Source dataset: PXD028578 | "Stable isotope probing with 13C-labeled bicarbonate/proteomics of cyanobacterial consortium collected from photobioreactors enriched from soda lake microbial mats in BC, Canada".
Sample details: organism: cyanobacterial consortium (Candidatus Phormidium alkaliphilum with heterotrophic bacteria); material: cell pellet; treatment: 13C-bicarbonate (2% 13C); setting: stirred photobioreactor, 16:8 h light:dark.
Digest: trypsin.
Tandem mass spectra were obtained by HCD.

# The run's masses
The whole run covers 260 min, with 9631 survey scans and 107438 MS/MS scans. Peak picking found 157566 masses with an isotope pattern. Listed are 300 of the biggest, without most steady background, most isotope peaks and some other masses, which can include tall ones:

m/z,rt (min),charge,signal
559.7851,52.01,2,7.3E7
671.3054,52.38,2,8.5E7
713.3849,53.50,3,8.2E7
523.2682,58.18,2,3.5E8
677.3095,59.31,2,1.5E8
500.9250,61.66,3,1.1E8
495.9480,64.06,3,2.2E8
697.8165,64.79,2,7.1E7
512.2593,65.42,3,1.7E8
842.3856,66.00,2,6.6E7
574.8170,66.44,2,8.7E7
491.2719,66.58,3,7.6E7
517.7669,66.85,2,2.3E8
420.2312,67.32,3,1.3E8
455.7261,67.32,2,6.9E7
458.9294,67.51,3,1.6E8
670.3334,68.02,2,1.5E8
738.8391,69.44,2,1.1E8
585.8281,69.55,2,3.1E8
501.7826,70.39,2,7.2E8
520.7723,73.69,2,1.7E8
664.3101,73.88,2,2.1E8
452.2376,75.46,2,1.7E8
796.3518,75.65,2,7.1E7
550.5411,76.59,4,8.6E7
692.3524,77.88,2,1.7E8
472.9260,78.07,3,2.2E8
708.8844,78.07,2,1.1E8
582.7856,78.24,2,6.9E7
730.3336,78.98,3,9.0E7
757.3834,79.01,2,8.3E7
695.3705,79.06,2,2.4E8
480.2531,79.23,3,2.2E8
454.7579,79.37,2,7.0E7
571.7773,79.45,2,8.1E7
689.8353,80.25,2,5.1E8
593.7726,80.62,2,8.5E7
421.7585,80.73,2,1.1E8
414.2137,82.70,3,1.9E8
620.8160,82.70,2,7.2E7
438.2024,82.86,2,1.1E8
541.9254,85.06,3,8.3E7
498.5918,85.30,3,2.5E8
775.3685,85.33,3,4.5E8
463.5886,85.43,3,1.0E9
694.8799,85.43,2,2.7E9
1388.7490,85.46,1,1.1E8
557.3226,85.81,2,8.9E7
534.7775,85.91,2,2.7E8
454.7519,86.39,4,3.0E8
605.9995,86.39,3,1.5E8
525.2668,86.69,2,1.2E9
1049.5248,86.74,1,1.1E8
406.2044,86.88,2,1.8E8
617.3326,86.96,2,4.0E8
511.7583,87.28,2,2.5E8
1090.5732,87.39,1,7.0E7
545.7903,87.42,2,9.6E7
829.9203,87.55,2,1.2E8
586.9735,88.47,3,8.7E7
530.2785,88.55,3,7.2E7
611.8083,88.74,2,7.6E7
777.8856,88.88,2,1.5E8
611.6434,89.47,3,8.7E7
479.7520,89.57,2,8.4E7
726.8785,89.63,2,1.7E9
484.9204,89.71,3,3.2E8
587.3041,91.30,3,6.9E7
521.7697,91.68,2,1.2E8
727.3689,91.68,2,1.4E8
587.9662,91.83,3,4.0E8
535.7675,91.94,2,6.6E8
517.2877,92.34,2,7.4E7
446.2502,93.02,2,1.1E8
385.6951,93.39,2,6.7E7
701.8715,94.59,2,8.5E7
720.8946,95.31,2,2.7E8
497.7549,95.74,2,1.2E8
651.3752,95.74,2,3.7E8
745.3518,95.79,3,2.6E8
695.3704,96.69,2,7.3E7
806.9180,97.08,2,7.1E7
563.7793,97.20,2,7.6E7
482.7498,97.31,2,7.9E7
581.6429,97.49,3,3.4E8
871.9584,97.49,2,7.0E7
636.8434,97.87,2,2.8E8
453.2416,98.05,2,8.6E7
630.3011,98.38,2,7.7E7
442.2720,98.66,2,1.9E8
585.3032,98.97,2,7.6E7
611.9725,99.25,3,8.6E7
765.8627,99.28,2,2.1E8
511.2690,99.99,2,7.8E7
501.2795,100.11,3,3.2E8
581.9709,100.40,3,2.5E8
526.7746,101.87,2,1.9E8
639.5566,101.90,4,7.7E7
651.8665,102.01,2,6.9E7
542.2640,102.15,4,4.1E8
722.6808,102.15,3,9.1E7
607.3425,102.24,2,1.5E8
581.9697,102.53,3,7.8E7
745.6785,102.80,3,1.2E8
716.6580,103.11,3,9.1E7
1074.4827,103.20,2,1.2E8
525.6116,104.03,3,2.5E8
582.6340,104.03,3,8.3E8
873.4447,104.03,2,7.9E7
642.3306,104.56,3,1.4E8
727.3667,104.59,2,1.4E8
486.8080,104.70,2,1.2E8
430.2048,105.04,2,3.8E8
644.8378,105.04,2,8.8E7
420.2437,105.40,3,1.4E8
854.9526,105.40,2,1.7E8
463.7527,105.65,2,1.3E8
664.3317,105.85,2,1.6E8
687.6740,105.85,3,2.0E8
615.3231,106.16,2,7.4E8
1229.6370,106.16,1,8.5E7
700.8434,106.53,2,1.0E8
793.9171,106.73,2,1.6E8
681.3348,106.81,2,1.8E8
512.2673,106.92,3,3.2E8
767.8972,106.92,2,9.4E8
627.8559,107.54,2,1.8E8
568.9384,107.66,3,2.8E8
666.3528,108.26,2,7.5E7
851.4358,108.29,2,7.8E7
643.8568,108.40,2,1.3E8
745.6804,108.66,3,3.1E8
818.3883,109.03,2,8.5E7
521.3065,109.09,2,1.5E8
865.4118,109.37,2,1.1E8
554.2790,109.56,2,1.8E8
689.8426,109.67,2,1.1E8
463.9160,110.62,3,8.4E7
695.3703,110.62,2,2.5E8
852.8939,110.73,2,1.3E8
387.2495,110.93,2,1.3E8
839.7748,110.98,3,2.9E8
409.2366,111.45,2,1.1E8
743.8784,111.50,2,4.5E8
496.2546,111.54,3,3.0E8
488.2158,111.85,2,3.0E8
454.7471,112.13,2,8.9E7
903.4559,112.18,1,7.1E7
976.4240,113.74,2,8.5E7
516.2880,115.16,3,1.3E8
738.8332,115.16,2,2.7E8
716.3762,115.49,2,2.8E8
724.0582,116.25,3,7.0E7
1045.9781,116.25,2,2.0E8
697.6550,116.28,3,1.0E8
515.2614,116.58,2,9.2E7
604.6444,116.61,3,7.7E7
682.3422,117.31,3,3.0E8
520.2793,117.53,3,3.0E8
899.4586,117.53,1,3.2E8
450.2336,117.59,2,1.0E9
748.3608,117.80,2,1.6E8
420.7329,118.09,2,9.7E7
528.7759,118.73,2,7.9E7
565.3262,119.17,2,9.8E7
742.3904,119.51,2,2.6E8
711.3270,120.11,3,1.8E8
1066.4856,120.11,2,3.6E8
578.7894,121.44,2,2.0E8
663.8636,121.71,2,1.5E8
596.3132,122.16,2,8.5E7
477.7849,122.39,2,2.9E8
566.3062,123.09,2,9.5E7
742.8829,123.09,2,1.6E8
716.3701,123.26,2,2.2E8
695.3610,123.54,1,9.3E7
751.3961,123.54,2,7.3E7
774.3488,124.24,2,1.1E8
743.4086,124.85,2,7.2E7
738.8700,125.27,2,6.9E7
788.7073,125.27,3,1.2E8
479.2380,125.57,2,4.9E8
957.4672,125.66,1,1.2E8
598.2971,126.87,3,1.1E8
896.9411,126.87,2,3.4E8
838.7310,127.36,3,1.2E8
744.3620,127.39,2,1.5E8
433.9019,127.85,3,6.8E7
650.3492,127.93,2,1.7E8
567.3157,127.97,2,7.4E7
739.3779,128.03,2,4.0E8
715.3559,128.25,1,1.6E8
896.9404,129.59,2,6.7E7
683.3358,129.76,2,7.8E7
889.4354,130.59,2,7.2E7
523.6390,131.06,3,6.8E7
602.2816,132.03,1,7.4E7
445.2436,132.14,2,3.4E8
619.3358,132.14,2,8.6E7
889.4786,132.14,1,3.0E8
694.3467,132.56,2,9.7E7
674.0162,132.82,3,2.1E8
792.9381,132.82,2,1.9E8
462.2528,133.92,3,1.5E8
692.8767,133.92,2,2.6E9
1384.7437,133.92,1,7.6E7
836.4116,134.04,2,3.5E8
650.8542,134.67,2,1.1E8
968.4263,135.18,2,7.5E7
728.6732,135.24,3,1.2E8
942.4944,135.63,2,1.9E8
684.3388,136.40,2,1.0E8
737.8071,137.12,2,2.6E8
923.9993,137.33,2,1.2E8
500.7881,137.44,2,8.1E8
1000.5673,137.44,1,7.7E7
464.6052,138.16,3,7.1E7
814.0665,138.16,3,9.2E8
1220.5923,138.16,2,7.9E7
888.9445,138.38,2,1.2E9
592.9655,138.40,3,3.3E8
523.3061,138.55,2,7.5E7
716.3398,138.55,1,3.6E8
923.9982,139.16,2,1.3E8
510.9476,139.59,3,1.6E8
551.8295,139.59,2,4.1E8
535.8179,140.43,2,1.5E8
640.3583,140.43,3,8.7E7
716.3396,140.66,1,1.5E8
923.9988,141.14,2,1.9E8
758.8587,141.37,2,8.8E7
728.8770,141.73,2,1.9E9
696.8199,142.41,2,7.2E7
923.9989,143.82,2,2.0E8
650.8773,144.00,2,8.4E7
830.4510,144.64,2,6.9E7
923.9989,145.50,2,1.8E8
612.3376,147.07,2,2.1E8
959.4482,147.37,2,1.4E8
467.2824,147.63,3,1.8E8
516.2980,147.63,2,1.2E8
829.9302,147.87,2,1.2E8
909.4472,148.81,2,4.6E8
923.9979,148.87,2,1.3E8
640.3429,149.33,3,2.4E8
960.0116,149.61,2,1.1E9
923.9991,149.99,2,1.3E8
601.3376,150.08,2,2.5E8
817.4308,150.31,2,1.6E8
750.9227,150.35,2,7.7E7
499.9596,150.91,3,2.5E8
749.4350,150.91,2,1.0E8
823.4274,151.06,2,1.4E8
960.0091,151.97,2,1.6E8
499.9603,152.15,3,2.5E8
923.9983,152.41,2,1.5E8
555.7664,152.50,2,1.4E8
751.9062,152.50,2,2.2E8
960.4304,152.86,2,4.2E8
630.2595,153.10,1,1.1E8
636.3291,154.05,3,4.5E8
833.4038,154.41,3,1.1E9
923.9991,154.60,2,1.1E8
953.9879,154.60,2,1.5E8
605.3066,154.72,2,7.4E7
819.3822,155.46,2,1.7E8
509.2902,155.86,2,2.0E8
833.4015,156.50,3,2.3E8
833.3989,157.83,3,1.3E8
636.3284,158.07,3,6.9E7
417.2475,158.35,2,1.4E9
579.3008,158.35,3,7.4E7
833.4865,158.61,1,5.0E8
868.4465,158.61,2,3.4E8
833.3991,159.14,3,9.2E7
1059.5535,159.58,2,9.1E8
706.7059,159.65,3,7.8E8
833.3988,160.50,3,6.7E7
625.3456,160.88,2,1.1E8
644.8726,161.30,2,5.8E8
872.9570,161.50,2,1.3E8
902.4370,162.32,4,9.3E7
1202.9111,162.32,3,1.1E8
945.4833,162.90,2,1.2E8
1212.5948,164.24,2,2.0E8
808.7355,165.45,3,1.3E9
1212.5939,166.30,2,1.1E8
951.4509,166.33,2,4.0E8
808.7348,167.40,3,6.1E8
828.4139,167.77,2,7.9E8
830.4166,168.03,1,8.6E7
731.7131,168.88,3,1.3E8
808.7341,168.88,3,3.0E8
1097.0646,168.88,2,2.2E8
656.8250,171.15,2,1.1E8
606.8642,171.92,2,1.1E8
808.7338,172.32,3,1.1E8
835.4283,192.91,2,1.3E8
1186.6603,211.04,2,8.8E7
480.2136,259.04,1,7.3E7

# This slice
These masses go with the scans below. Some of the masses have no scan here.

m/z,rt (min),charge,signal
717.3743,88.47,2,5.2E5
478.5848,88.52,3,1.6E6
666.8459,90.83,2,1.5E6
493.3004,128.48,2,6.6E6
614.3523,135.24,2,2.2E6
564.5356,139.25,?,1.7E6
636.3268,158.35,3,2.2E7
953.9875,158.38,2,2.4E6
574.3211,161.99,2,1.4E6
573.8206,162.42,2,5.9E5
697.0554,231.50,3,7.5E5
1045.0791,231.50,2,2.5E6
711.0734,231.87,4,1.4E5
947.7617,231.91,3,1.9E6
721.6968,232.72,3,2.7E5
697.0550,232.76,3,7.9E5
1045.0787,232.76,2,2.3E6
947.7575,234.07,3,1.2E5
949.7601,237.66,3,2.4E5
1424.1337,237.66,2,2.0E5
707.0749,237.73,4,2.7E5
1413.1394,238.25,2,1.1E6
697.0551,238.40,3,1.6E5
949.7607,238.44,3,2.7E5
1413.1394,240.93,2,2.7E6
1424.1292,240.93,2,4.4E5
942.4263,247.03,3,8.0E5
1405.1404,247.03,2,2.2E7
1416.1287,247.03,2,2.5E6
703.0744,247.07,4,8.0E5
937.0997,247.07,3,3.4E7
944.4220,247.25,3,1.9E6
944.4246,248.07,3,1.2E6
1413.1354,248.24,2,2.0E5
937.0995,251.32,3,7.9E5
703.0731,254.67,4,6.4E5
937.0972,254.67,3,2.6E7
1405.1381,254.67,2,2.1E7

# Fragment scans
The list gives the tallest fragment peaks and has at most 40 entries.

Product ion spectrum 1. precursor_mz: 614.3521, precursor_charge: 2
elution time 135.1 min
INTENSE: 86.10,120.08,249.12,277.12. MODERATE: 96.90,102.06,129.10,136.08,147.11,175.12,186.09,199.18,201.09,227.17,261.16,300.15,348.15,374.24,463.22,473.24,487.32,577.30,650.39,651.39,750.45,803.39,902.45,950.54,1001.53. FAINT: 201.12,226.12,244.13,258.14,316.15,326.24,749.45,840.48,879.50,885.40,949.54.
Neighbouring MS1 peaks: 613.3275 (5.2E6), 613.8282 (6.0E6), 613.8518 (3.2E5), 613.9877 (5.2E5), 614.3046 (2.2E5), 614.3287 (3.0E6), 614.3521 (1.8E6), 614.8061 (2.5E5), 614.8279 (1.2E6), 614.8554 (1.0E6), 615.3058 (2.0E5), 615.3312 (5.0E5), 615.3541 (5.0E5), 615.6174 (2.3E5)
Interpreted peaks: 86.10 is L/I immonium, 175.12 is y1, 199.18 is a2, 227.17 is b2, 326.24 is b3, 803.39 is y7, 902.45 is y8, 1001.53 is y9
Match: ILVVDDDIAVR, probability 0.90
Probably mixed in: FEAEVYILNK/2 at m/z 613.33, with 147.11 is y1, 261.16 is y2, 277.12 is b2, 348.15 is b3, 374.24 is y3, 487.32 is y4, 650.39 is y5, 749.45 is y6, 949.54 is y8

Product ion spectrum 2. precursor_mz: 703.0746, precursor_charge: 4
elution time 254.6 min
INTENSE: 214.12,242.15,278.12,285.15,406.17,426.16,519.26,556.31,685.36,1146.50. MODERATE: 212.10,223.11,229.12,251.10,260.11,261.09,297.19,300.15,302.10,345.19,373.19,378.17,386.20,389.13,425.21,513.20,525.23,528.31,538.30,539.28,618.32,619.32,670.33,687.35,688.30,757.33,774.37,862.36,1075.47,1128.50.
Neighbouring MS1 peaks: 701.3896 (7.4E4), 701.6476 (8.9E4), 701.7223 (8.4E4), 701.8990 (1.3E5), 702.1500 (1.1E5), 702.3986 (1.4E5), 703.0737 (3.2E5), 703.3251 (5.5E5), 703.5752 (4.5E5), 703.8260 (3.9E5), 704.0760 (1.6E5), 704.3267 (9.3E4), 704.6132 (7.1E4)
Interpreted peaks: 214.12 is b2, 223.11 is internal-SY-CO, 229.12 is internal-VE, 242.15 is internal-IGA, 251.10 is internal-SY, 260.11 is y2-H2O, 261.09 is y2-NH3, 278.12 is y2, 285.15 is b3, 300.15 is internal-AVE, 302.10 is internal-ADD, 373.19 is internal-IGAM, 378.17 is internal-DYV, 386.20 is b4, 389.13 is internal-SADD, 406.17 is y4, 425.21 is b5-H2O, 513.20 is internal-SYFD, 519.26 is y5, 525.23 is internal-FDYV, 528.31 is a6, 538.30 is b6-H2O, 539.28 is b6-NH3, 556.31 is b6, 618.32 is y6, 670.33 is b7-NH3, 687.35 is b7, 774.37 is b8, 1075.47 is b11, 1128.50 is b12-H2O, 1146.50 is b12
Match: NVATGLMSADDAVEAASYFDYVIGAMQ, probability 0.90

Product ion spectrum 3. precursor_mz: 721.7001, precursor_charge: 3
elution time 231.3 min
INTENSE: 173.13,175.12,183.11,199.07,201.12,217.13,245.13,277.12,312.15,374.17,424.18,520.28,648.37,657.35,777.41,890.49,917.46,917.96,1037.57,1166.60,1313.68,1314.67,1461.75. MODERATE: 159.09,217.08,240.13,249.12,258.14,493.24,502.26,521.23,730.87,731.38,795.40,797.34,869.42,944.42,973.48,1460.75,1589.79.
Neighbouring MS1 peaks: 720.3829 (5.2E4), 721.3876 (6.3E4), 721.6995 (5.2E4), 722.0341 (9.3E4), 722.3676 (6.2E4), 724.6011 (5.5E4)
Interpreted peaks: 173.13 is a2, 183.11 is b2-H2O, 199.07 is internal-SE-H2O, 201.12 is b2, 217.08 is internal-SE, 217.13 is internal-PF-CO, 245.13 is internal-PF, 249.12 is internal-FE-CO, 258.14 is y2-H2O, 277.12 is internal-FE, 312.15 is b3-H2O, 374.17 is internal-EPF, 424.18 is internal-FEF, 502.26 is y4-H2O, 520.28 is y4, 648.37 is y5, 730.87 is y11²⁺, 731.38 is y11²⁺ isotope, 777.41 is y6, 795.40 is y12²⁺, 797.34 is internal-PFEFFE, 890.49 is y7, 917.46 is y14²⁺, 917.96 is y14²⁺ isotope, 1037.57 is y8, 1166.60 is y9, 1313.68 is y10, 1314.67 is y10 isotope, 1460.75 is y11, 1461.75 is y11 isotope, 1589.79 is y12
Match: ISEPFEFFEFIEKPFEK, probability 0.90

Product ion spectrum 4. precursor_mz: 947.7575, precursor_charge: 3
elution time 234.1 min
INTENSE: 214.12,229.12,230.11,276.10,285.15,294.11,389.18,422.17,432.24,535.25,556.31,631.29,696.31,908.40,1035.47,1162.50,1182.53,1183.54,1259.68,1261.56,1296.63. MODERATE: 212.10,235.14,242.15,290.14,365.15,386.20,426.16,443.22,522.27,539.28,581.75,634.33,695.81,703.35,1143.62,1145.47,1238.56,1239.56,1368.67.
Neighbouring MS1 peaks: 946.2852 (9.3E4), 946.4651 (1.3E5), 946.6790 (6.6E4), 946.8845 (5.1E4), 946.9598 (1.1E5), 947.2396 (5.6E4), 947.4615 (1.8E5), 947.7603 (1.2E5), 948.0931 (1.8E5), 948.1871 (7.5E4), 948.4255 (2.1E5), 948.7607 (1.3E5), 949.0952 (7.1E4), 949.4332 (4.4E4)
Relative to scan 2, this peptide measures about 31.98 Da heavier. The peaks in common include that scan's b2, b3, b4 and b6.
Interpreted peaks: 214.12 is b2, 229.12 is internal-VE, 230.11 is y2-CH4SO, 242.15 is internal-IGA, 276.10 is y2-H2O, 285.15 is b3, 294.11 is y2, 365.15 is y3, 386.20 is b4, 389.18 is internal-IGAM[+15.9949], 422.17 is y4, 443.22 is b5, 535.25 is y5, 539.28 is b6-NH3, 556.31 is b6, 634.33 is y6, 703.35 is b7, 1145.47 is b12-NH3, 1162.50 is b12
Match: NVATGLM[+15.9949]SADDAVEAASYFDYVIGAM[+15.9949]Q, probability 0.99

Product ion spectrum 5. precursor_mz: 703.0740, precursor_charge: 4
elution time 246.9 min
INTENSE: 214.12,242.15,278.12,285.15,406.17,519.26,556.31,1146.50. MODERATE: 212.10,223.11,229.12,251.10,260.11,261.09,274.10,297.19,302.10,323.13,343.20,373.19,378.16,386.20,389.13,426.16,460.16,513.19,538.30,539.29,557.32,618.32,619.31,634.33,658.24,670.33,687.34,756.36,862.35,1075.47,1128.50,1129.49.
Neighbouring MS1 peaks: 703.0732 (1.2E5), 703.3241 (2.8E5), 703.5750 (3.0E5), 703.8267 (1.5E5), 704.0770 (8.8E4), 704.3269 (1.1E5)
Same precursor as scan 2, but 8 min earlier. Recurring here: that scan's b6, b7, b11, b12, y2, y4, y5 and y6.
Interpreted peaks: 214.12 is b2, 223.11 is internal-SY-CO, 229.12 is internal-VE, 242.15 is internal-IGA, 251.10 is internal-SY, 260.11 is y2-H2O, 261.09 is y2-NH3, 274.10 is internal-SAD, 278.12 is y2, 285.15 is b3, 302.10 is internal-ADD, 343.20 is internal-ATGL, 373.19 is internal-IGAM, 378.16 is internal-DYV, 386.20 is b4, 389.13 is internal-SADD, 406.17 is y4, 519.26 is y5, 538.30 is b6-H2O, 556.31 is b6, 618.32 is y6, 687.34 is b7, 756.36 is b8-H2O, 1075.47 is b11, 1128.50 is b12-H2O, 1129.49 is b12-H2O isotope, 1146.50 is b12
Match: NVATGLMSADDAVEAASYFDYVIGAMQ, probability 0.90

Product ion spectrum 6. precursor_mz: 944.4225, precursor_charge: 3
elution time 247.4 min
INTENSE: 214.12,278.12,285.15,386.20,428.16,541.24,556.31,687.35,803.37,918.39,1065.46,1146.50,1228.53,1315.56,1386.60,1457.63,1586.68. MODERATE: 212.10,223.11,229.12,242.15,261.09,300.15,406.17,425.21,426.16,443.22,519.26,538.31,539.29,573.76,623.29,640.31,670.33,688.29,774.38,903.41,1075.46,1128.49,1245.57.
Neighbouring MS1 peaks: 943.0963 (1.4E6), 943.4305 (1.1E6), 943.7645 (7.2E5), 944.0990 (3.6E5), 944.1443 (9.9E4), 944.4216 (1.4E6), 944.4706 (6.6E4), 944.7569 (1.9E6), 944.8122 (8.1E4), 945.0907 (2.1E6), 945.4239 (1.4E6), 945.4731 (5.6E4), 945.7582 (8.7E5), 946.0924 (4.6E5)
Interpreted peaks: no ion series assigned
Match: unknown

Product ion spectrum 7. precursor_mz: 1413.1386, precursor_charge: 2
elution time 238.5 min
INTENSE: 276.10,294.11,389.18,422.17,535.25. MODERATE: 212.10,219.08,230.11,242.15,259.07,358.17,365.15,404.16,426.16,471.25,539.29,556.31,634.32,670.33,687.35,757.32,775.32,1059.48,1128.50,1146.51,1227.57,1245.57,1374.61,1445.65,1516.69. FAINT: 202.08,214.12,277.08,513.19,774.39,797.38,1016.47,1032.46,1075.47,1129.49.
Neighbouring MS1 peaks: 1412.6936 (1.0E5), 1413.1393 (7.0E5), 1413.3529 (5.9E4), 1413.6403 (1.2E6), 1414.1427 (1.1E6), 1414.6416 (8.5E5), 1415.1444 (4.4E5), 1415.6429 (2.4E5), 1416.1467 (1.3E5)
Relative to scan 4, the neutral mass is about 15.99 Da lighter. Recurring here: scan 4's b2, b6, y2, y3, y4, y5 and y6. Moved by the same mass: that scan's b7 to 687.35, b12 to 1146.51.
Interpreted peaks: 214.12 is b2, 219.08 is internal-MS, 230.11 is y2-CH4SO, 242.15 is internal-IGA, 276.10 is y2-H2O, 294.11 is y2, 358.17 is y4-CH4SO, 365.15 is y3, 389.18 is internal-GLMS, 404.16 is y4-H2O, 422.17 is y4, 471.25 is y5-CH4SO, 513.19 is internal-SYFD, 535.25 is y5, 539.29 is b6-NH3, 556.31 is b6, 634.32 is y6, 687.35 is b7, 774.39 is b8, 797.38 is y7, 1059.48 is y9, 1075.47 is b11, 1128.50 is b12-H2O, 1129.49 is b12-NH3, 1146.51 is b12, 1227.57 is b13-H2O, 1245.57 is b13, 1374.61 is b14, 1445.65 is b15, 1516.69 is b16
Match: NVATGLMSADDAVEAASYFDYVIGAM[+15.9949]Q, probability 0.99

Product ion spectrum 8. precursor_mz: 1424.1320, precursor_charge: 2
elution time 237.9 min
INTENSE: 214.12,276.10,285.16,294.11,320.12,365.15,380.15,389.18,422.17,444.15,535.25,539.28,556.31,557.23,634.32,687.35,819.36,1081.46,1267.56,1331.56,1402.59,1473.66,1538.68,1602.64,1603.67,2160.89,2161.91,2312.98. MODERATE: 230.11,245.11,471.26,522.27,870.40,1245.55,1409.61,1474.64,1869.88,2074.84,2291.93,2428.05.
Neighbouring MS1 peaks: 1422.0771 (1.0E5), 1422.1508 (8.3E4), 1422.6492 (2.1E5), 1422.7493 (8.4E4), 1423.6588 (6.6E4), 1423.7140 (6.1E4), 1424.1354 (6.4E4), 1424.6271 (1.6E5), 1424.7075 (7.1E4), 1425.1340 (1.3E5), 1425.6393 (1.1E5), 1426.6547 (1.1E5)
Against scan 4, this peptide measures about 6.00 Da heavier. Recurring here: scan 4's b2, b3, b6, y2, y3, y4, y5 and y6.
Interpreted peaks: 214.12 is b2, 230.11 is y2-CH4SO, 276.10 is y2-H2O, 285.16 is b3, 294.11 is y2, 365.15 is y3, 389.18 is internal-GLMS, 422.17 is y4, 471.26 is y5-CH4SO, 535.25 is y5, 539.28 is b6-NH3, 556.31 is b6, 634.32 is y6, 687.35 is b7, 870.40 is y8-CH4SO, 1081.46 is y9, 1267.56 is y11-CH4SO, 1331.56 is y11, 1402.59 is y12, 1538.68 is y14-CH4SO, 2160.89 is y20, 2291.93 is y21, 2312.98 is b22
Match: NVATGLMSADDAVEAASYFDYVIGAM[+15.9949]Q with a sodium ion in place of a proton (+21.982 Da) (unlocalised), probability 0.90

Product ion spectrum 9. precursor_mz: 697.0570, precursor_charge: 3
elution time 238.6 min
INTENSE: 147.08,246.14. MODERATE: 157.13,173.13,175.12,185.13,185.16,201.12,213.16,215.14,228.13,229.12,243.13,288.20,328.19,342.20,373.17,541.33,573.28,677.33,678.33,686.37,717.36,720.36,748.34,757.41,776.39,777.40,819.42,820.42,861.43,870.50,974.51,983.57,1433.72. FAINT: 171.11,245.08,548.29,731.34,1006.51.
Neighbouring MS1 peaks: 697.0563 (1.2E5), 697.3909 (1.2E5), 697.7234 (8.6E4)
Interpreted peaks: 147.08 is y1, 157.13 is internal-LA-CO, 171.11 is b2, 173.13 is internal-LS-CO, 185.13 is internal-LA, 185.16 is internal-VL-CO, 201.12 is internal-LS, 213.16 is internal-VL, 228.13 is y2-H2O, 229.12 is y2-NH3, 245.08 is internal-DE, 246.14 is y2, 342.20 is y3-NH3, 373.17 is b4, 717.36 is b13²⁺, 748.34 is b7, 861.43 is b8, 974.51 is b9, 1433.72 is b13
Match: LGSDEFVLLSEKDILAIVQ, probability 0.90

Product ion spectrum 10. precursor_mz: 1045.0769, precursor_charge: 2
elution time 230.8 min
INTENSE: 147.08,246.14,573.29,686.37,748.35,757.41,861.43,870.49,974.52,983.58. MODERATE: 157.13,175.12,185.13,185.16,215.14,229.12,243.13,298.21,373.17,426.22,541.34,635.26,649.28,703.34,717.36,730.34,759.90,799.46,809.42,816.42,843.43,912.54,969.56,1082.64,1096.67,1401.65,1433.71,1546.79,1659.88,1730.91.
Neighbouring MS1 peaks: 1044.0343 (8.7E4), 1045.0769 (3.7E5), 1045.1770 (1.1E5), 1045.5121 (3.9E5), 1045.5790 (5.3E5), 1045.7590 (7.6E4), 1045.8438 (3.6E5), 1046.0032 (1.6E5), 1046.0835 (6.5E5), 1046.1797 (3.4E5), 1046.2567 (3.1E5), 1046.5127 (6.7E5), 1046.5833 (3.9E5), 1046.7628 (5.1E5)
Same neutral mass as scan 9, in a different charge state, but 8 min earlier. Recurring here: scan 9's b4, b7, b8, b9, b13, b13²⁺, y1 and y2.
Interpreted peaks: 147.08 is y1, 157.13 is internal-LA-CO, 185.13 is internal-LA, 229.12 is y2-NH3, 246.14 is y2, 298.21 is internal-ILA, 373.17 is b4, 649.28 is b6, 717.36 is b13²⁺, 730.34 is b7-H2O, 748.35 is b7, 843.43 is b8-H2O, 861.43 is b8, 974.52 is b9, 1433.71 is b13, 1546.79 is b14, 1659.88 is b15, 1730.91 is b16
Match: LGSDEFVLLSEKDILAIVQ, probability 0.99

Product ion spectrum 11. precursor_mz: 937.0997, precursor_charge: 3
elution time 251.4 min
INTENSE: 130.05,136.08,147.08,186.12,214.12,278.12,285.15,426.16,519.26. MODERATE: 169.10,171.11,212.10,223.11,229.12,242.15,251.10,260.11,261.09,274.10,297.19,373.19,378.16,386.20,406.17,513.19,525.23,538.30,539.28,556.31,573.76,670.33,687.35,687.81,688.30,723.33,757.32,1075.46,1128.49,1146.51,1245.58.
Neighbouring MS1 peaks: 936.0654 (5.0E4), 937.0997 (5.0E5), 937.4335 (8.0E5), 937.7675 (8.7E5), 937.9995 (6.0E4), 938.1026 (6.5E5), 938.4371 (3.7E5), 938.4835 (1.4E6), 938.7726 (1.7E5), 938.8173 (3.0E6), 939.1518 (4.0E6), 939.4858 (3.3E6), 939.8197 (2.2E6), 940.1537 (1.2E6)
Same neutral mass as scan 2, at another charge, but 3 min earlier. Shared peaks include scan 2's b4, b6, b7, b11, b12, y2, y4 and y5.
Interpreted peaks: 130.05 is y1-NH3, 136.08 is Y immonium, 147.08 is y1, 171.11 is internal-VA, 186.12 is a2, 214.12 is b2, 223.11 is internal-SY-CO, 229.12 is internal-VE, 242.15 is internal-IGA, 251.10 is internal-SY, 260.11 is y2-H2O, 261.09 is y2-NH3, 274.10 is internal-SAD, 278.12 is y2, 285.15 is b3, 373.19 is internal-IGAM, 378.16 is internal-DYV, 386.20 is b4, 406.17 is y4, 426.16 is internal-YFD, 513.19 is internal-SYFD, 519.26 is y5, 525.23 is internal-FDYV, 538.30 is b6-H2O, 539.28 is b6-NH3, 556.31 is b6, 687.35 is b7, 1075.46 is b11, 1128.49 is b12-H2O, 1146.51 is b12, 1245.58 is b13
Match: NVATGLMSADDAVEAASYFDYVIGAMQ, probability 0.90

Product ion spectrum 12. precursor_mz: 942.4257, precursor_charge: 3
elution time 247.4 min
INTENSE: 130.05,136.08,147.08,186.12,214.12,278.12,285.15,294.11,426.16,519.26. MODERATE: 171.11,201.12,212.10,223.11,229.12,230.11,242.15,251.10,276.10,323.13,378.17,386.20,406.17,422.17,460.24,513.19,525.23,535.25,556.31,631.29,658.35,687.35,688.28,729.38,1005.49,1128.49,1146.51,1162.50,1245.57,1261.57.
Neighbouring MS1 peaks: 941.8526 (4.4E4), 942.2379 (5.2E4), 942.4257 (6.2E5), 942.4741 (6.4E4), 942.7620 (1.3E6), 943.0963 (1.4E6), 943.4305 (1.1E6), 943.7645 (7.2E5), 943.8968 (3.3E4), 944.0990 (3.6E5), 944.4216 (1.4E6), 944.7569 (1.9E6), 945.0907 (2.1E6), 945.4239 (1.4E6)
Same neutral mass as scan 7, in a different charge state, but 9 min later. The peaks in common include scan 7's b2, b6, b7, b12, b13, y2, y4 and y5.
Interpreted peaks: 130.05 is y1-NH3, 136.08 is Y immonium, 147.08 is y1, 171.11 is internal-VA, 186.12 is a2, 201.12 is internal-VE-CO, 214.12 is b2, 223.11 is internal-SY-CO, 229.12 is internal-VE, 230.11 is y2-CH4SO, 242.15 is internal-IGA, 251.10 is internal-SY, 276.10 is y2-H2O, 285.15 is b3, 294.11 is y2, 378.17 is internal-DYV, 386.20 is b4, 422.17 is y4, 426.16 is internal-YFD, 513.19 is internal-SYFD, 525.23 is internal-FDYV, 535.25 is y5, 556.31 is b6, 687.35 is b7, 1128.49 is b12-H2O, 1146.51 is b12, 1245.57 is b13
Match: NVATGLMSADDAVEAASYFDYVIGAM[+15.9949]Q, probability 0.70; or NVATGLM[+15.9949]SADDAVEAASYFDYVIGAMQ, probability 0.20

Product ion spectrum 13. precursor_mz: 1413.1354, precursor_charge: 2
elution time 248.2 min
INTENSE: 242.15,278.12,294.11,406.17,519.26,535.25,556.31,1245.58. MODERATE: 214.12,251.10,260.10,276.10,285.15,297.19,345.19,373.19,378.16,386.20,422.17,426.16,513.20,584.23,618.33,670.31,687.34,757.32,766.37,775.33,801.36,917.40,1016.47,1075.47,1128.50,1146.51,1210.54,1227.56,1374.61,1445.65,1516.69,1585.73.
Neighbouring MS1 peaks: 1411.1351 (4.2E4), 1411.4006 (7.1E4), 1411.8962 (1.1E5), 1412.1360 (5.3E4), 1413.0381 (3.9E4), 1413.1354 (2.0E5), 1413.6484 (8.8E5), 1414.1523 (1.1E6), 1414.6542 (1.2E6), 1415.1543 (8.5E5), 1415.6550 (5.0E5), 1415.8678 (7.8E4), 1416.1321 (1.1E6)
Same precursor as scan 7, but 10 min later. Recurring here: that scan's b12, b13, b14, b15, b16, y2, y4 and y5.
Interpreted peaks: 214.12 is b2, 242.15 is internal-IGA, 276.10 is y2-H2O, 285.15 is b3, 294.11 is y2, 378.16 is internal-DYV, 386.20 is b4, 422.17 is y4, 513.20 is internal-SYFD, 535.25 is y5, 556.31 is b6, 670.31 is b7-NH3, 687.34 is b7, 1075.47 is b11, 1128.50 is b12-H2O, 1146.51 is b12, 1227.56 is b13-H2O, 1245.58 is b13, 1374.61 is b14, 1445.65 is b15, 1516.69 is b16
Match: NVATGLMSADDAVEAASYFDYVIGAM[+15.9949]Q, probability 0.99

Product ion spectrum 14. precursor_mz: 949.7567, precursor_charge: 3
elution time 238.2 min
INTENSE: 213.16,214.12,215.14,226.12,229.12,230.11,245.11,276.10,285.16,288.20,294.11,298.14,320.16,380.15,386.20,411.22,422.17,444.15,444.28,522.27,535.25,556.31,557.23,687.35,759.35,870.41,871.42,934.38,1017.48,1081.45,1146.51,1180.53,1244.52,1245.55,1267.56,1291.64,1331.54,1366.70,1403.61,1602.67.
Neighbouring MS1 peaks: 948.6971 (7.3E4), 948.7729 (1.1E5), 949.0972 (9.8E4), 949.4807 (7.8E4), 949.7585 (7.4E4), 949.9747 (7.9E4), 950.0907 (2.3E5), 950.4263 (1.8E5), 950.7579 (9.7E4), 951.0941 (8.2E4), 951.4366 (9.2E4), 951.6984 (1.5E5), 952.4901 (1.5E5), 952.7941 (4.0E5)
Same neutral mass as scan 8, in a different charge state and at about the same time. Recurring here: scan 8's b3, b6, b7, y2, y4, y5, y9 and y11.
Interpreted peaks: 214.12 is b2, 230.11 is y2-CH4SO, 276.10 is y2-H2O, 285.16 is b3, 294.11 is y2, 386.20 is b4, 422.17 is y4, 535.25 is y5, 556.31 is b6, 687.35 is b7, 1081.45 is y9, 1146.51 is b12, 1244.52 is y10, 1267.56 is y11-CH4SO, 1331.54 is y11, 1602.67 is y14
Match: NVATGLMSADDAVEAASYFDYVIGAM[+15.9949]Q plus a sodium ion in place of a proton (+21.982 Da), site not determined, probability 0.90

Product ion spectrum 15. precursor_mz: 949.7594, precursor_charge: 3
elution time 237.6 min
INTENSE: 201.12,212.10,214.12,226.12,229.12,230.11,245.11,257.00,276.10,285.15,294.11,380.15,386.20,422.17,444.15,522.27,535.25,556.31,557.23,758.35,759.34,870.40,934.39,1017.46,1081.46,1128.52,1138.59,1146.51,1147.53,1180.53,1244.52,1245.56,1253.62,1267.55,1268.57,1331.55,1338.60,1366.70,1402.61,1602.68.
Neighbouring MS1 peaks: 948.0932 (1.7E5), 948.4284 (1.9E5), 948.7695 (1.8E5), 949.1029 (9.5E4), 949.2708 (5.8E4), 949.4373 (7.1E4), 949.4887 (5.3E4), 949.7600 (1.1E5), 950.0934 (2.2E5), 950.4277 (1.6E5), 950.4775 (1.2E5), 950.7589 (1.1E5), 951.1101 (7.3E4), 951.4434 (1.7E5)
Same neutral mass as scan 8, in a different charge state and at about the same time. Shared peaks include that scan's b3, b6, y2, y4, y5, y9, y11 and y12.
Interpreted peaks: 201.12 is internal-VE-CO, 214.12 is b2, 229.12 is internal-VE, 230.11 is y2-CH4SO, 276.10 is y2-H2O, 285.15 is b3, 294.11 is y2, 386.20 is b4, 422.17 is y4, 535.25 is y5, 556.31 is b6, 934.39 is y8, 1017.46 is y9-CH4SO, 1081.46 is y9, 1146.51 is b12, 1180.53 is y10-CH4SO, 1244.52 is y10, 1245.56 is b13, 1267.55 is y11-CH4SO, 1331.55 is y11, 1338.60 is y12-CH4SO, 1402.61 is y12, 1602.68 is y14
Match: NVATGLMSADDAVEAASYFDYVIGAM[+15.9949]Q + a sodium ion in place of a proton (+21.982 Da) (site open), probability 0.90

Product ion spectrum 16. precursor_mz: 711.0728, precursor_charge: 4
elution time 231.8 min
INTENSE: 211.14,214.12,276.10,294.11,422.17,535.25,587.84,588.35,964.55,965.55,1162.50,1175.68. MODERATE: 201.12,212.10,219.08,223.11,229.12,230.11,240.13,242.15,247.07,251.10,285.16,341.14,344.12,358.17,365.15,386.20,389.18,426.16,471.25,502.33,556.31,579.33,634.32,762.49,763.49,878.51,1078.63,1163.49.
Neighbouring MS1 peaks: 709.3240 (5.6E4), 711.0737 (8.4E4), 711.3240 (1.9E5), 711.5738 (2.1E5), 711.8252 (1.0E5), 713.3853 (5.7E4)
Same neutral mass as scan 4, at another charge, but 2 min earlier. Recurring here: that scan's b4, b6, b12, y2, y3, y4, y5 and y6.
Interpreted peaks: 214.12 is b2, 230.11 is y2-CH4SO, 242.15 is internal-IGA, 276.10 is y2-H2O, 285.16 is b3, 294.11 is y2, 358.17 is y4-CH4SO, 365.15 is y3, 386.20 is b4, 389.18 is internal-IGAM[+15.9949], 422.17 is y4, 471.25 is y5-CH4SO, 535.25 is y5, 556.31 is b6, 634.32 is y6, 1162.50 is b12
Match: NVATGLM[+15.9949]SADDAVEAASYFDYVIGAM[+15.9949]Q, probability 0.90

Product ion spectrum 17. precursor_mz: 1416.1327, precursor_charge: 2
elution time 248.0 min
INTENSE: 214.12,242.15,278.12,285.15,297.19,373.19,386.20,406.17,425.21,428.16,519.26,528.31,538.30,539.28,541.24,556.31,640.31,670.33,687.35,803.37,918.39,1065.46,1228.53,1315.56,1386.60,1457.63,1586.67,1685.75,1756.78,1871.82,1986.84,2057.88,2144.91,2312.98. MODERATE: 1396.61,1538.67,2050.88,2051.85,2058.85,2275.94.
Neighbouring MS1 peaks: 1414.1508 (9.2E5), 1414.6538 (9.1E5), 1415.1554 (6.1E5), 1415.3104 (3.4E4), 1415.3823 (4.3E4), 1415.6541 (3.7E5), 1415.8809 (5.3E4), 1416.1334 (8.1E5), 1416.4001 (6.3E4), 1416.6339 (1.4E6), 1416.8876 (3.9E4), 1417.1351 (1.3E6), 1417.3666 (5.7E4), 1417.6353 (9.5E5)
Interpreted peaks: no ion series assigned
Match: unidentified

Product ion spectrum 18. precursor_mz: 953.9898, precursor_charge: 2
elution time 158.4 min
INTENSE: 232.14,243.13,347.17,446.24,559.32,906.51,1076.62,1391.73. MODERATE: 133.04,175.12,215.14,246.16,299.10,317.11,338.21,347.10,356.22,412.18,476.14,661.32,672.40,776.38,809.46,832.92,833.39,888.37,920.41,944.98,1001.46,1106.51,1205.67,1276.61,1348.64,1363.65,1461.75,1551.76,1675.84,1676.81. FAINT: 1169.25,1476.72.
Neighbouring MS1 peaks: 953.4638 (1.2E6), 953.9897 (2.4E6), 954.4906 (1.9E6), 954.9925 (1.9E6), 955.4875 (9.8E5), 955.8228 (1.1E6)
Interpreted peaks: 133.04 is C(cam) immonium, 175.12 is y1, 215.14 is a2, 232.14 is y2, 243.13 is b2, 338.21 is b3-H2O, 347.10 is internal-C[+57.0215]GE, 347.17 is y3, 356.22 is b3, 446.24 is y4, 476.14 is internal-C[+57.0215]GEE, 559.32 is y5, 672.40 is y6, 776.38 is y14²⁺, 809.46 is y7, 832.92 is y15²⁺, 888.37 is b8, 906.51 is y8, 944.98 is parent-H2O²⁺, 1001.46 is b9, 1076.62 is y10, 1205.67 is y11, 1348.64 is b12, 1391.73 is y13, 1461.75 is b13, 1551.76 is y14, 1675.84 is b15
Match: ELLC[+57.0215]GEEGLPHLIVDGR, probability 0.99

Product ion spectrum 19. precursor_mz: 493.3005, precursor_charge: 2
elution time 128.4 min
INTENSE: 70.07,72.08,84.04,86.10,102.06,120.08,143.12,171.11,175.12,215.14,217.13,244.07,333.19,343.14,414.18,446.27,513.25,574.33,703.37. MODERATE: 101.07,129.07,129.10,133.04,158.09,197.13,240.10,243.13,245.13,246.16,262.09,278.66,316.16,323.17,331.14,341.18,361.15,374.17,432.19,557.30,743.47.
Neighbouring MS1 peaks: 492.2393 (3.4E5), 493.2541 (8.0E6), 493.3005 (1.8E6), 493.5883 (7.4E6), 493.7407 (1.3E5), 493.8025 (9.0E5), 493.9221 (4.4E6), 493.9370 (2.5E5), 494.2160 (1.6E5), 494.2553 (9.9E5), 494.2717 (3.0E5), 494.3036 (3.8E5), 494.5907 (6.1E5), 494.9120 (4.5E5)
Interpreted peaks: 84.04 is E-H2O immonium, 86.10 is L/I immonium, 102.06 is E immonium, 129.10 is y1-H2O, 215.14 is a2, 243.13 is b2, 743.47 is y7
Match: IEGLIAELK, probability 0.45; or LRRNSLAR, probability 0.05

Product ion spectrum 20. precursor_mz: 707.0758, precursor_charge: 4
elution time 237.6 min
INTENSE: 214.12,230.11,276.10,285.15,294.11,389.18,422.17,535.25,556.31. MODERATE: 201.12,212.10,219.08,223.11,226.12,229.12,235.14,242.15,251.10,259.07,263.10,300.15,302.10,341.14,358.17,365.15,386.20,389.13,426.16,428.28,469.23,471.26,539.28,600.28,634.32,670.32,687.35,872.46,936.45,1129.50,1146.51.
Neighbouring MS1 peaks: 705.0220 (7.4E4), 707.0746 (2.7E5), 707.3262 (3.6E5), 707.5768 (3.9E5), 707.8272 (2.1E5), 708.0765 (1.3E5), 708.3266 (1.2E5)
The same neutral mass as scan 7, at another charge. The peaks in common include scan 7's b6, b7, b12, y2, y3, y4, y5 and y6.
Interpreted peaks: 201.12 is internal-VE-CO, 214.12 is b2, 219.08 is internal-MS, 223.11 is internal-SY-CO, 229.12 is internal-VE, 230.11 is y2-CH4SO, 242.15 is internal-IGA, 251.10 is internal-SY, 263.10 is internal-FD, 276.10 is y2-H2O, 285.15 is b3, 294.11 is y2, 300.15 is internal-AVE, 302.10 is internal-ADD, 358.17 is y4-CH4SO, 365.15 is y3, 386.20 is b4, 389.13 is internal-SADD, 389.18 is internal-GLMS, 422.17 is y4, 471.26 is y5-CH4SO, 535.25 is y5, 539.28 is b6-NH3, 556.31 is b6, 634.32 is y6, 670.32 is b7-NH3, 687.35 is b7, 1146.51 is b12
Match: NVATGLMSADDAVEAASYFDYVIGAM[+15.9949]Q, probability 0.90

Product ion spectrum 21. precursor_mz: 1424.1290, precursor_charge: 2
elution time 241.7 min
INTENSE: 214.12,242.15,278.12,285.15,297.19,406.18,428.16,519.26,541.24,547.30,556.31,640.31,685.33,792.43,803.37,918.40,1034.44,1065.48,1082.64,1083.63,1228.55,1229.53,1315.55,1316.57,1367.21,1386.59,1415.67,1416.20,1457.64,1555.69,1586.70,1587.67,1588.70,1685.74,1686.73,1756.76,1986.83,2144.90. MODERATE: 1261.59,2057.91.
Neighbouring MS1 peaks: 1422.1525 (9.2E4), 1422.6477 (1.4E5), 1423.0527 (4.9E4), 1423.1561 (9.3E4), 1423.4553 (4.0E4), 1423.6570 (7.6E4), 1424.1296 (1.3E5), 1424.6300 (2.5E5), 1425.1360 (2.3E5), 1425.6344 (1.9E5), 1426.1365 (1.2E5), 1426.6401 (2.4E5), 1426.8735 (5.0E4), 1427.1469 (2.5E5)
Interpreted peaks: no ion series assigned
Match: no confident match

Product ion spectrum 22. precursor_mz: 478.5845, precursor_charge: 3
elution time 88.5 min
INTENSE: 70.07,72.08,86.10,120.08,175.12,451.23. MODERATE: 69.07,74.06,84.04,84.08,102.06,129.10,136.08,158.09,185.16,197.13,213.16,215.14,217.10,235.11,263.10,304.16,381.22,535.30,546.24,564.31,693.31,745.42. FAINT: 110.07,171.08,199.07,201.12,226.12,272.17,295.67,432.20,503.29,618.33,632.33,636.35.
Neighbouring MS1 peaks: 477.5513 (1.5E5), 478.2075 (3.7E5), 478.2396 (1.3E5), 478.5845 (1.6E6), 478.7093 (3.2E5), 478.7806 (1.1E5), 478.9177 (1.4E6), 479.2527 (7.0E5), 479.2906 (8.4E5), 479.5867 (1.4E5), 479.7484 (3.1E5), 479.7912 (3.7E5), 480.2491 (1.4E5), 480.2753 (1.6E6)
Interpreted peaks: 70.07 is P immonium, 74.06 is T immonium, 84.04 is E-H2O immonium, 86.10 is L/I immonium, 102.06 is a1, 120.08 is F immonium, 158.09 is y1-NH3, 175.12 is y1, 215.14 is a2, 226.12 is y3²⁺, 304.16 is y2, 381.22 is b3-H2O, 451.23 is y3, 535.30 is b5-H2O, 564.31 is y4, 636.35 is b6-H2O
Match: EIRPGTSEIFER, probability 0.90

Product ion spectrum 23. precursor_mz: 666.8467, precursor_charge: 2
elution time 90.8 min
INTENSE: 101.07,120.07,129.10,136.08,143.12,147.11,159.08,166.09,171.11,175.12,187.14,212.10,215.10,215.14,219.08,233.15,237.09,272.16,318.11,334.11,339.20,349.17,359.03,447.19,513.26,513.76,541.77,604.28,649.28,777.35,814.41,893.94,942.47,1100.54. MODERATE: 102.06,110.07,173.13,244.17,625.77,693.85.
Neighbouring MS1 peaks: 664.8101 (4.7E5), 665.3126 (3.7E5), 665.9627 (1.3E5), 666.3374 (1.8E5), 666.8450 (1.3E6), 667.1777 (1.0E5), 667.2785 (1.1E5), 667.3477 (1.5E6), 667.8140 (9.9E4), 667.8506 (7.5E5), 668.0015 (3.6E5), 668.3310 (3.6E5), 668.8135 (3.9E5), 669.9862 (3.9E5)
Interpreted peaks: 101.07 is Q immonium, 102.06 is y1-H2O, 120.07 is y1, 215.14 is y2-H2O, 233.15 is y2, 272.16 is y3-H2O, 339.20 is internal-PLQ, 513.26 is b9-H2O²⁺, 513.76 is b9-H2O²⁺ isotope, 541.77 is b10-H2O²⁺, 604.28 is b5, 814.41 is b7, 942.47 is b8, 1100.54 is b10
Match: KSVC[+57.0215]EPLQTGIT, probability 0.90

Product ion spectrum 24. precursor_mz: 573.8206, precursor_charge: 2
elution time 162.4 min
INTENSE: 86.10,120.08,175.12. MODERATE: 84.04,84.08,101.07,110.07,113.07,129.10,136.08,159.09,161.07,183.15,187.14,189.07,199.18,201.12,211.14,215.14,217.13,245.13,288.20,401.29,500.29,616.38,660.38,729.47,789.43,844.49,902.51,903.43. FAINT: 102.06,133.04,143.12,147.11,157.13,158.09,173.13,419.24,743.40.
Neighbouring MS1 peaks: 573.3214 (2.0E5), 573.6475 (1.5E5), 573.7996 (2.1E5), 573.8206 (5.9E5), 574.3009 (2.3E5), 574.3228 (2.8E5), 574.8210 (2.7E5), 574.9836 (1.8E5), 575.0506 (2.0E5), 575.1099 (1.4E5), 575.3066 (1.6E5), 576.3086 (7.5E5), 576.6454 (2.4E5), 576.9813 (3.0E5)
Interpreted peaks: 84.04 is E-H2O immonium, 86.10 is L/I immonium, 101.07 is Q immonium, 102.06 is E immonium, 120.08 is F immonium, 158.09 is y1-NH3, 175.12 is y1, 183.15 is internal-PL-CO, 211.14 is internal-PL, 217.13 is a2, 245.13 is b2, 419.24 is y3, 500.29 is y8²⁺, 660.38 is y5, 789.43 is y6, 902.51 is y7
Match: FPLEIQPFR, probability 0.99

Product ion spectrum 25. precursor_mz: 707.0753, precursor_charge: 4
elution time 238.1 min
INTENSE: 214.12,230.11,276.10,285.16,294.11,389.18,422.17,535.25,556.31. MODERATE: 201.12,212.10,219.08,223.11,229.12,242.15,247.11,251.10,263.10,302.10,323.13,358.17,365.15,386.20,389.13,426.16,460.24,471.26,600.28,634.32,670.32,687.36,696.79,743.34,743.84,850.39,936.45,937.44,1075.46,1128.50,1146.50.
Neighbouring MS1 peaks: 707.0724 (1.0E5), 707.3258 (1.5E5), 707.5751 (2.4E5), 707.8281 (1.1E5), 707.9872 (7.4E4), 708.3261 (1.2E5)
The same precursor as scan 20. Recurring here: that scan's b6, b7, b12, y2, y3, y4, y5 and y6.
Interpreted peaks: 201.12 is internal-VE-CO, 214.12 is b2, 219.08 is internal-MS, 223.11 is internal-SY-CO, 229.12 is internal-VE, 230.11 is y2-CH4SO, 242.15 is internal-IGA, 251.10 is internal-SY, 263.10 is internal-FD, 276.10 is y2-H2O, 285.16 is b3, 294.11 is y2, 302.10 is internal-ADD, 358.17 is y4-CH4SO, 365.15 is y3, 386.20 is b4, 389.13 is internal-SADD, 389.18 is internal-GLMS, 422.17 is y4, 471.26 is y5-CH4SO, 535.25 is y5, 556.31 is b6, 634.32 is y6, 670.32 is b7-NH3, 687.36 is b7, 1075.46 is b11, 1128.50 is b12-H2O, 1146.50 is b12
Match: NVATGLMSADDAVEAASYFDYVIGAM[+15.9949]Q, probability 0.90

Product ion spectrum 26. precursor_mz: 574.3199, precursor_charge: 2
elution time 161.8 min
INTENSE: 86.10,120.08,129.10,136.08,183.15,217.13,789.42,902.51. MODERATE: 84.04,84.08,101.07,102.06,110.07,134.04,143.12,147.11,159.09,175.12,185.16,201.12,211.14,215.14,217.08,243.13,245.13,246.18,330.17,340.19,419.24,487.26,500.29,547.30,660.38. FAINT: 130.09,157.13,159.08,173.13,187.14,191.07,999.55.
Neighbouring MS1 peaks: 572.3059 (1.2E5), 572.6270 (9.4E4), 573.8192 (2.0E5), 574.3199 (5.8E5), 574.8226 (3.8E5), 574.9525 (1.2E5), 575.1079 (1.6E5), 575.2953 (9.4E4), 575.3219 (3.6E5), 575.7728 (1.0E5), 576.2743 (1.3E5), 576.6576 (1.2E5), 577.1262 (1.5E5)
Interpreted peaks: 84.04 is E-H2O immonium, 86.10 is L/I immonium, 101.07 is Q immonium, 102.06 is E immonium, 120.08 is F immonium, 175.12 is y1, 183.15 is internal-PL-CO, 211.14 is internal-PL, 215.14 is internal-LE-CO, 217.13 is a2, 243.13 is internal-LE, 245.13 is b2, 340.19 is internal-PLE, 419.24 is y3, 487.26 is b4, 500.29 is y8²⁺, 547.30 is y4, 660.38 is y5, 789.42 is y6, 902.51 is y7
Match: FPLEIQPFR selected as M+1, probability 0.99

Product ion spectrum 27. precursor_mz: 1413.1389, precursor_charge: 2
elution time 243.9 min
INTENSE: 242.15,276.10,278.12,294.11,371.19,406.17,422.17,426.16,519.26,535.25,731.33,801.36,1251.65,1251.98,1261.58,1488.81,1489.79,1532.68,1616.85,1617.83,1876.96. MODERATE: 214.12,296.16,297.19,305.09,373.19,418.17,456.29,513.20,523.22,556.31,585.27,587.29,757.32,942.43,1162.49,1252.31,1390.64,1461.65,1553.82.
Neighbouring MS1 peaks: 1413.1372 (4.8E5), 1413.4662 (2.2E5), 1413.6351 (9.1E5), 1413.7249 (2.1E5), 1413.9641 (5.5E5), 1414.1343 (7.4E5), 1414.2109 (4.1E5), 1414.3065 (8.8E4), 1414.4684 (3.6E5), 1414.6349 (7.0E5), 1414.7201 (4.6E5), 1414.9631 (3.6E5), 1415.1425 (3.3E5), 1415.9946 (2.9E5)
Against scan 4, the neutral mass is about 15.99 Da lighter. Shared peaks include that scan's b2, b6 and b12. Shifted by that mass: that scan's y2 to 278.12, y4 to 406.17, y5 to 519.26.
Interpreted peaks: 214.12 is b2, 242.15 is internal-IGA, 278.12 is y2, 371.19 is internal-AVEA, 373.19 is internal-IGAM, 406.17 is y4, 426.16 is internal-YFD, 513.20 is internal-SYFD, 519.26 is y5, 556.31 is b6, 1162.49 is b12, 1261.58 is b13, 1461.65 is b15, 1532.68 is b16
Match: NVATGLM[+15.9949]SADDAVEAASYFDYVIGAMQ, probability 0.90

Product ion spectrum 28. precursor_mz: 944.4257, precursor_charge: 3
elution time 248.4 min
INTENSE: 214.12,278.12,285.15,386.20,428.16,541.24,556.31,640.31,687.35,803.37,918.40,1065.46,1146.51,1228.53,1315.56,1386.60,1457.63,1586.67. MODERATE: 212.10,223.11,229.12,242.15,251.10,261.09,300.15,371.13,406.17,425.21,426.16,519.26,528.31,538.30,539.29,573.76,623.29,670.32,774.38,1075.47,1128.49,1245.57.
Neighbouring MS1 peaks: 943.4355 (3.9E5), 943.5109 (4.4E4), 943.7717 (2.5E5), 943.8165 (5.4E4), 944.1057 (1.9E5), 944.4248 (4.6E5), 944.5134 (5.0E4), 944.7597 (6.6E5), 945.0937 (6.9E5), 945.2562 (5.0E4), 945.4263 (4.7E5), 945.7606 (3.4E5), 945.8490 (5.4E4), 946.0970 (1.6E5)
Interpreted peaks: no ion series assigned
Match: unassigned

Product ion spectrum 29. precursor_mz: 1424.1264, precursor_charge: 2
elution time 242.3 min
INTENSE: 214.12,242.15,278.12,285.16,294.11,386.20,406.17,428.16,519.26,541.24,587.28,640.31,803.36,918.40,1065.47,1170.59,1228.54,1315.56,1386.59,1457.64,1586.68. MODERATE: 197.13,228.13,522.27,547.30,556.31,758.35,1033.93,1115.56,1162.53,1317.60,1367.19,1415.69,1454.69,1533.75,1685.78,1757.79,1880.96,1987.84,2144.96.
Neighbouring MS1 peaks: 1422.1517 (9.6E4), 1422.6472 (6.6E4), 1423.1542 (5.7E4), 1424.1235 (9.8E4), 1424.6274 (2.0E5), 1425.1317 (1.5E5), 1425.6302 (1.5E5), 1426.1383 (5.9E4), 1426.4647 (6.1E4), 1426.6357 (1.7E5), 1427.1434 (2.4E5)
Interpreted peaks: no ion series assigned
Match: none found

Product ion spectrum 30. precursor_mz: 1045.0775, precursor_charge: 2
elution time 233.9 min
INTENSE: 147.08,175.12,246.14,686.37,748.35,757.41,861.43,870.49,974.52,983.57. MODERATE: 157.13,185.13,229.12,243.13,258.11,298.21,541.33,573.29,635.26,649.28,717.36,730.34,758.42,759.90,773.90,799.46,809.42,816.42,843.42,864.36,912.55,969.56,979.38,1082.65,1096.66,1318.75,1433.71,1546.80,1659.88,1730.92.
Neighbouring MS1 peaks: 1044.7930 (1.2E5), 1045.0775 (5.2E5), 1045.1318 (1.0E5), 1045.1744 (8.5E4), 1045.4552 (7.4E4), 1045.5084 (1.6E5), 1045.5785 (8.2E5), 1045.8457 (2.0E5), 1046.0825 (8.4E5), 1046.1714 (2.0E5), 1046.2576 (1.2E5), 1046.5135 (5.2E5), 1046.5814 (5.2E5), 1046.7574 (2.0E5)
The same precursor as scan 10, but 3 min later. Recurring here: scan 10's b9, b13, b13²⁺, b14, b15, b16, y1 and y2.
Interpreted peaks: 147.08 is y1, 157.13 is internal-LA-CO, 185.13 is internal-LA, 229.12 is y2-NH3, 246.14 is y2, 298.21 is internal-ILA, 649.28 is b6, 717.36 is b13²⁺, 730.34 is b7-H2O, 748.35 is b7, 773.90 is b14²⁺, 843.42 is b8-H2O, 861.43 is b8, 974.52 is b9, 1433.71 is b13, 1546.80 is b14, 1659.88 is b15, 1730.92 is b16
Match: LGSDEFVLLSEKDILAIVQ, probability 0.99

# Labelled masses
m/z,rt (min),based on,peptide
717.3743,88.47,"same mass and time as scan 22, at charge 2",EIRPGTSEIFER
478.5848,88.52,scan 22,EIRPGTSEIFER
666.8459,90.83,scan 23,KSVC[+57.0215]EPLQTGIT
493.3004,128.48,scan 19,IEGLIAELK (only a guess)
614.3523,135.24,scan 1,ILVVDDDIAVR
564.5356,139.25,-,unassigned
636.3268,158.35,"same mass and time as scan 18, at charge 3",ELLC[+57.0215]GEEGLPHLIVDGR
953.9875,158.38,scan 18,ELLC[+57.0215]GEEGLPHLIVDGR
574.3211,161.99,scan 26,FPLEIQPFR selected as M+1
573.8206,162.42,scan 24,FPLEIQPFR
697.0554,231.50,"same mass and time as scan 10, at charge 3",LGSDEFVLLSEKDILAIVQ
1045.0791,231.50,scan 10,LGSDEFVLLSEKDILAIVQ
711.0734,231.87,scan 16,NVATGLM[+15.9949]SADDAVEAASYFDYVIGAM[+15.9949]Q
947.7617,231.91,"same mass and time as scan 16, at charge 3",NVATGLM[+15.9949]SADDAVEAASYFDYVIGAM[+15.9949]Q
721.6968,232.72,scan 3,ISEPFEFFEFIEKPFEK
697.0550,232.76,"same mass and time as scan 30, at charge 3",LGSDEFVLLSEKDILAIVQ
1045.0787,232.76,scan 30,LGSDEFVLLSEKDILAIVQ
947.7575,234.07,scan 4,NVATGLM[+15.9949]SADDAVEAASYFDYVIGAM[+15.9949]Q
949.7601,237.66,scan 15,"NVATGLMSADDAVEAASYFDYVIGAM[+15.9949]Q plus a sodium ion in place of a proton (+21.982 Da), site not determined"
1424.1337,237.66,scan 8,"NVATGLMSADDAVEAASYFDYVIGAM[+15.9949]Q plus a sodium ion in place of a proton (+21.982 Da), site not determined"
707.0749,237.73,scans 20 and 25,NVATGLMSADDAVEAASYFDYVIGAM[+15.9949]Q
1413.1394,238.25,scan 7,NVATGLMSADDAVEAASYFDYVIGAM[+15.9949]Q
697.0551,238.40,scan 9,LGSDEFVLLSEKDILAIVQ
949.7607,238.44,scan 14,"NVATGLMSADDAVEAASYFDYVIGAM[+15.9949]Q and a sodium ion in place of a proton (+21.982 Da), position not fixed by the fragments"
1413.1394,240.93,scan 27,NVATGLM[+15.9949]SADDAVEAASYFDYVIGAMQ
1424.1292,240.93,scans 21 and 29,unassigned
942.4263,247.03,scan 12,NVATGLMSADDAVEAASYFDYVIGAM[+15.9949]Q (site uncertain)
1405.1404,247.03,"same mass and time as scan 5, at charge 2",NVATGLMSADDAVEAASYFDYVIGAMQ
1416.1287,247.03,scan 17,unassigned
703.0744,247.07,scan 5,NVATGLMSADDAVEAASYFDYVIGAMQ
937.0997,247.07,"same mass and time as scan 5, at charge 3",NVATGLMSADDAVEAASYFDYVIGAMQ
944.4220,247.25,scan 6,unassigned
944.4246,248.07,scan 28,unassigned
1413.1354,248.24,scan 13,NVATGLMSADDAVEAASYFDYVIGAM[+15.9949]Q
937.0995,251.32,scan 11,NVATGLMSADDAVEAASYFDYVIGAMQ
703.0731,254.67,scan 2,NVATGLMSADDAVEAASYFDYVIGAMQ
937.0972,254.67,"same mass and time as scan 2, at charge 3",NVATGLMSADDAVEAASYFDYVIGAMQ
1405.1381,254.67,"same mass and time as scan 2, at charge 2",NVATGLMSADDAVEAASYFDYVIGAMQ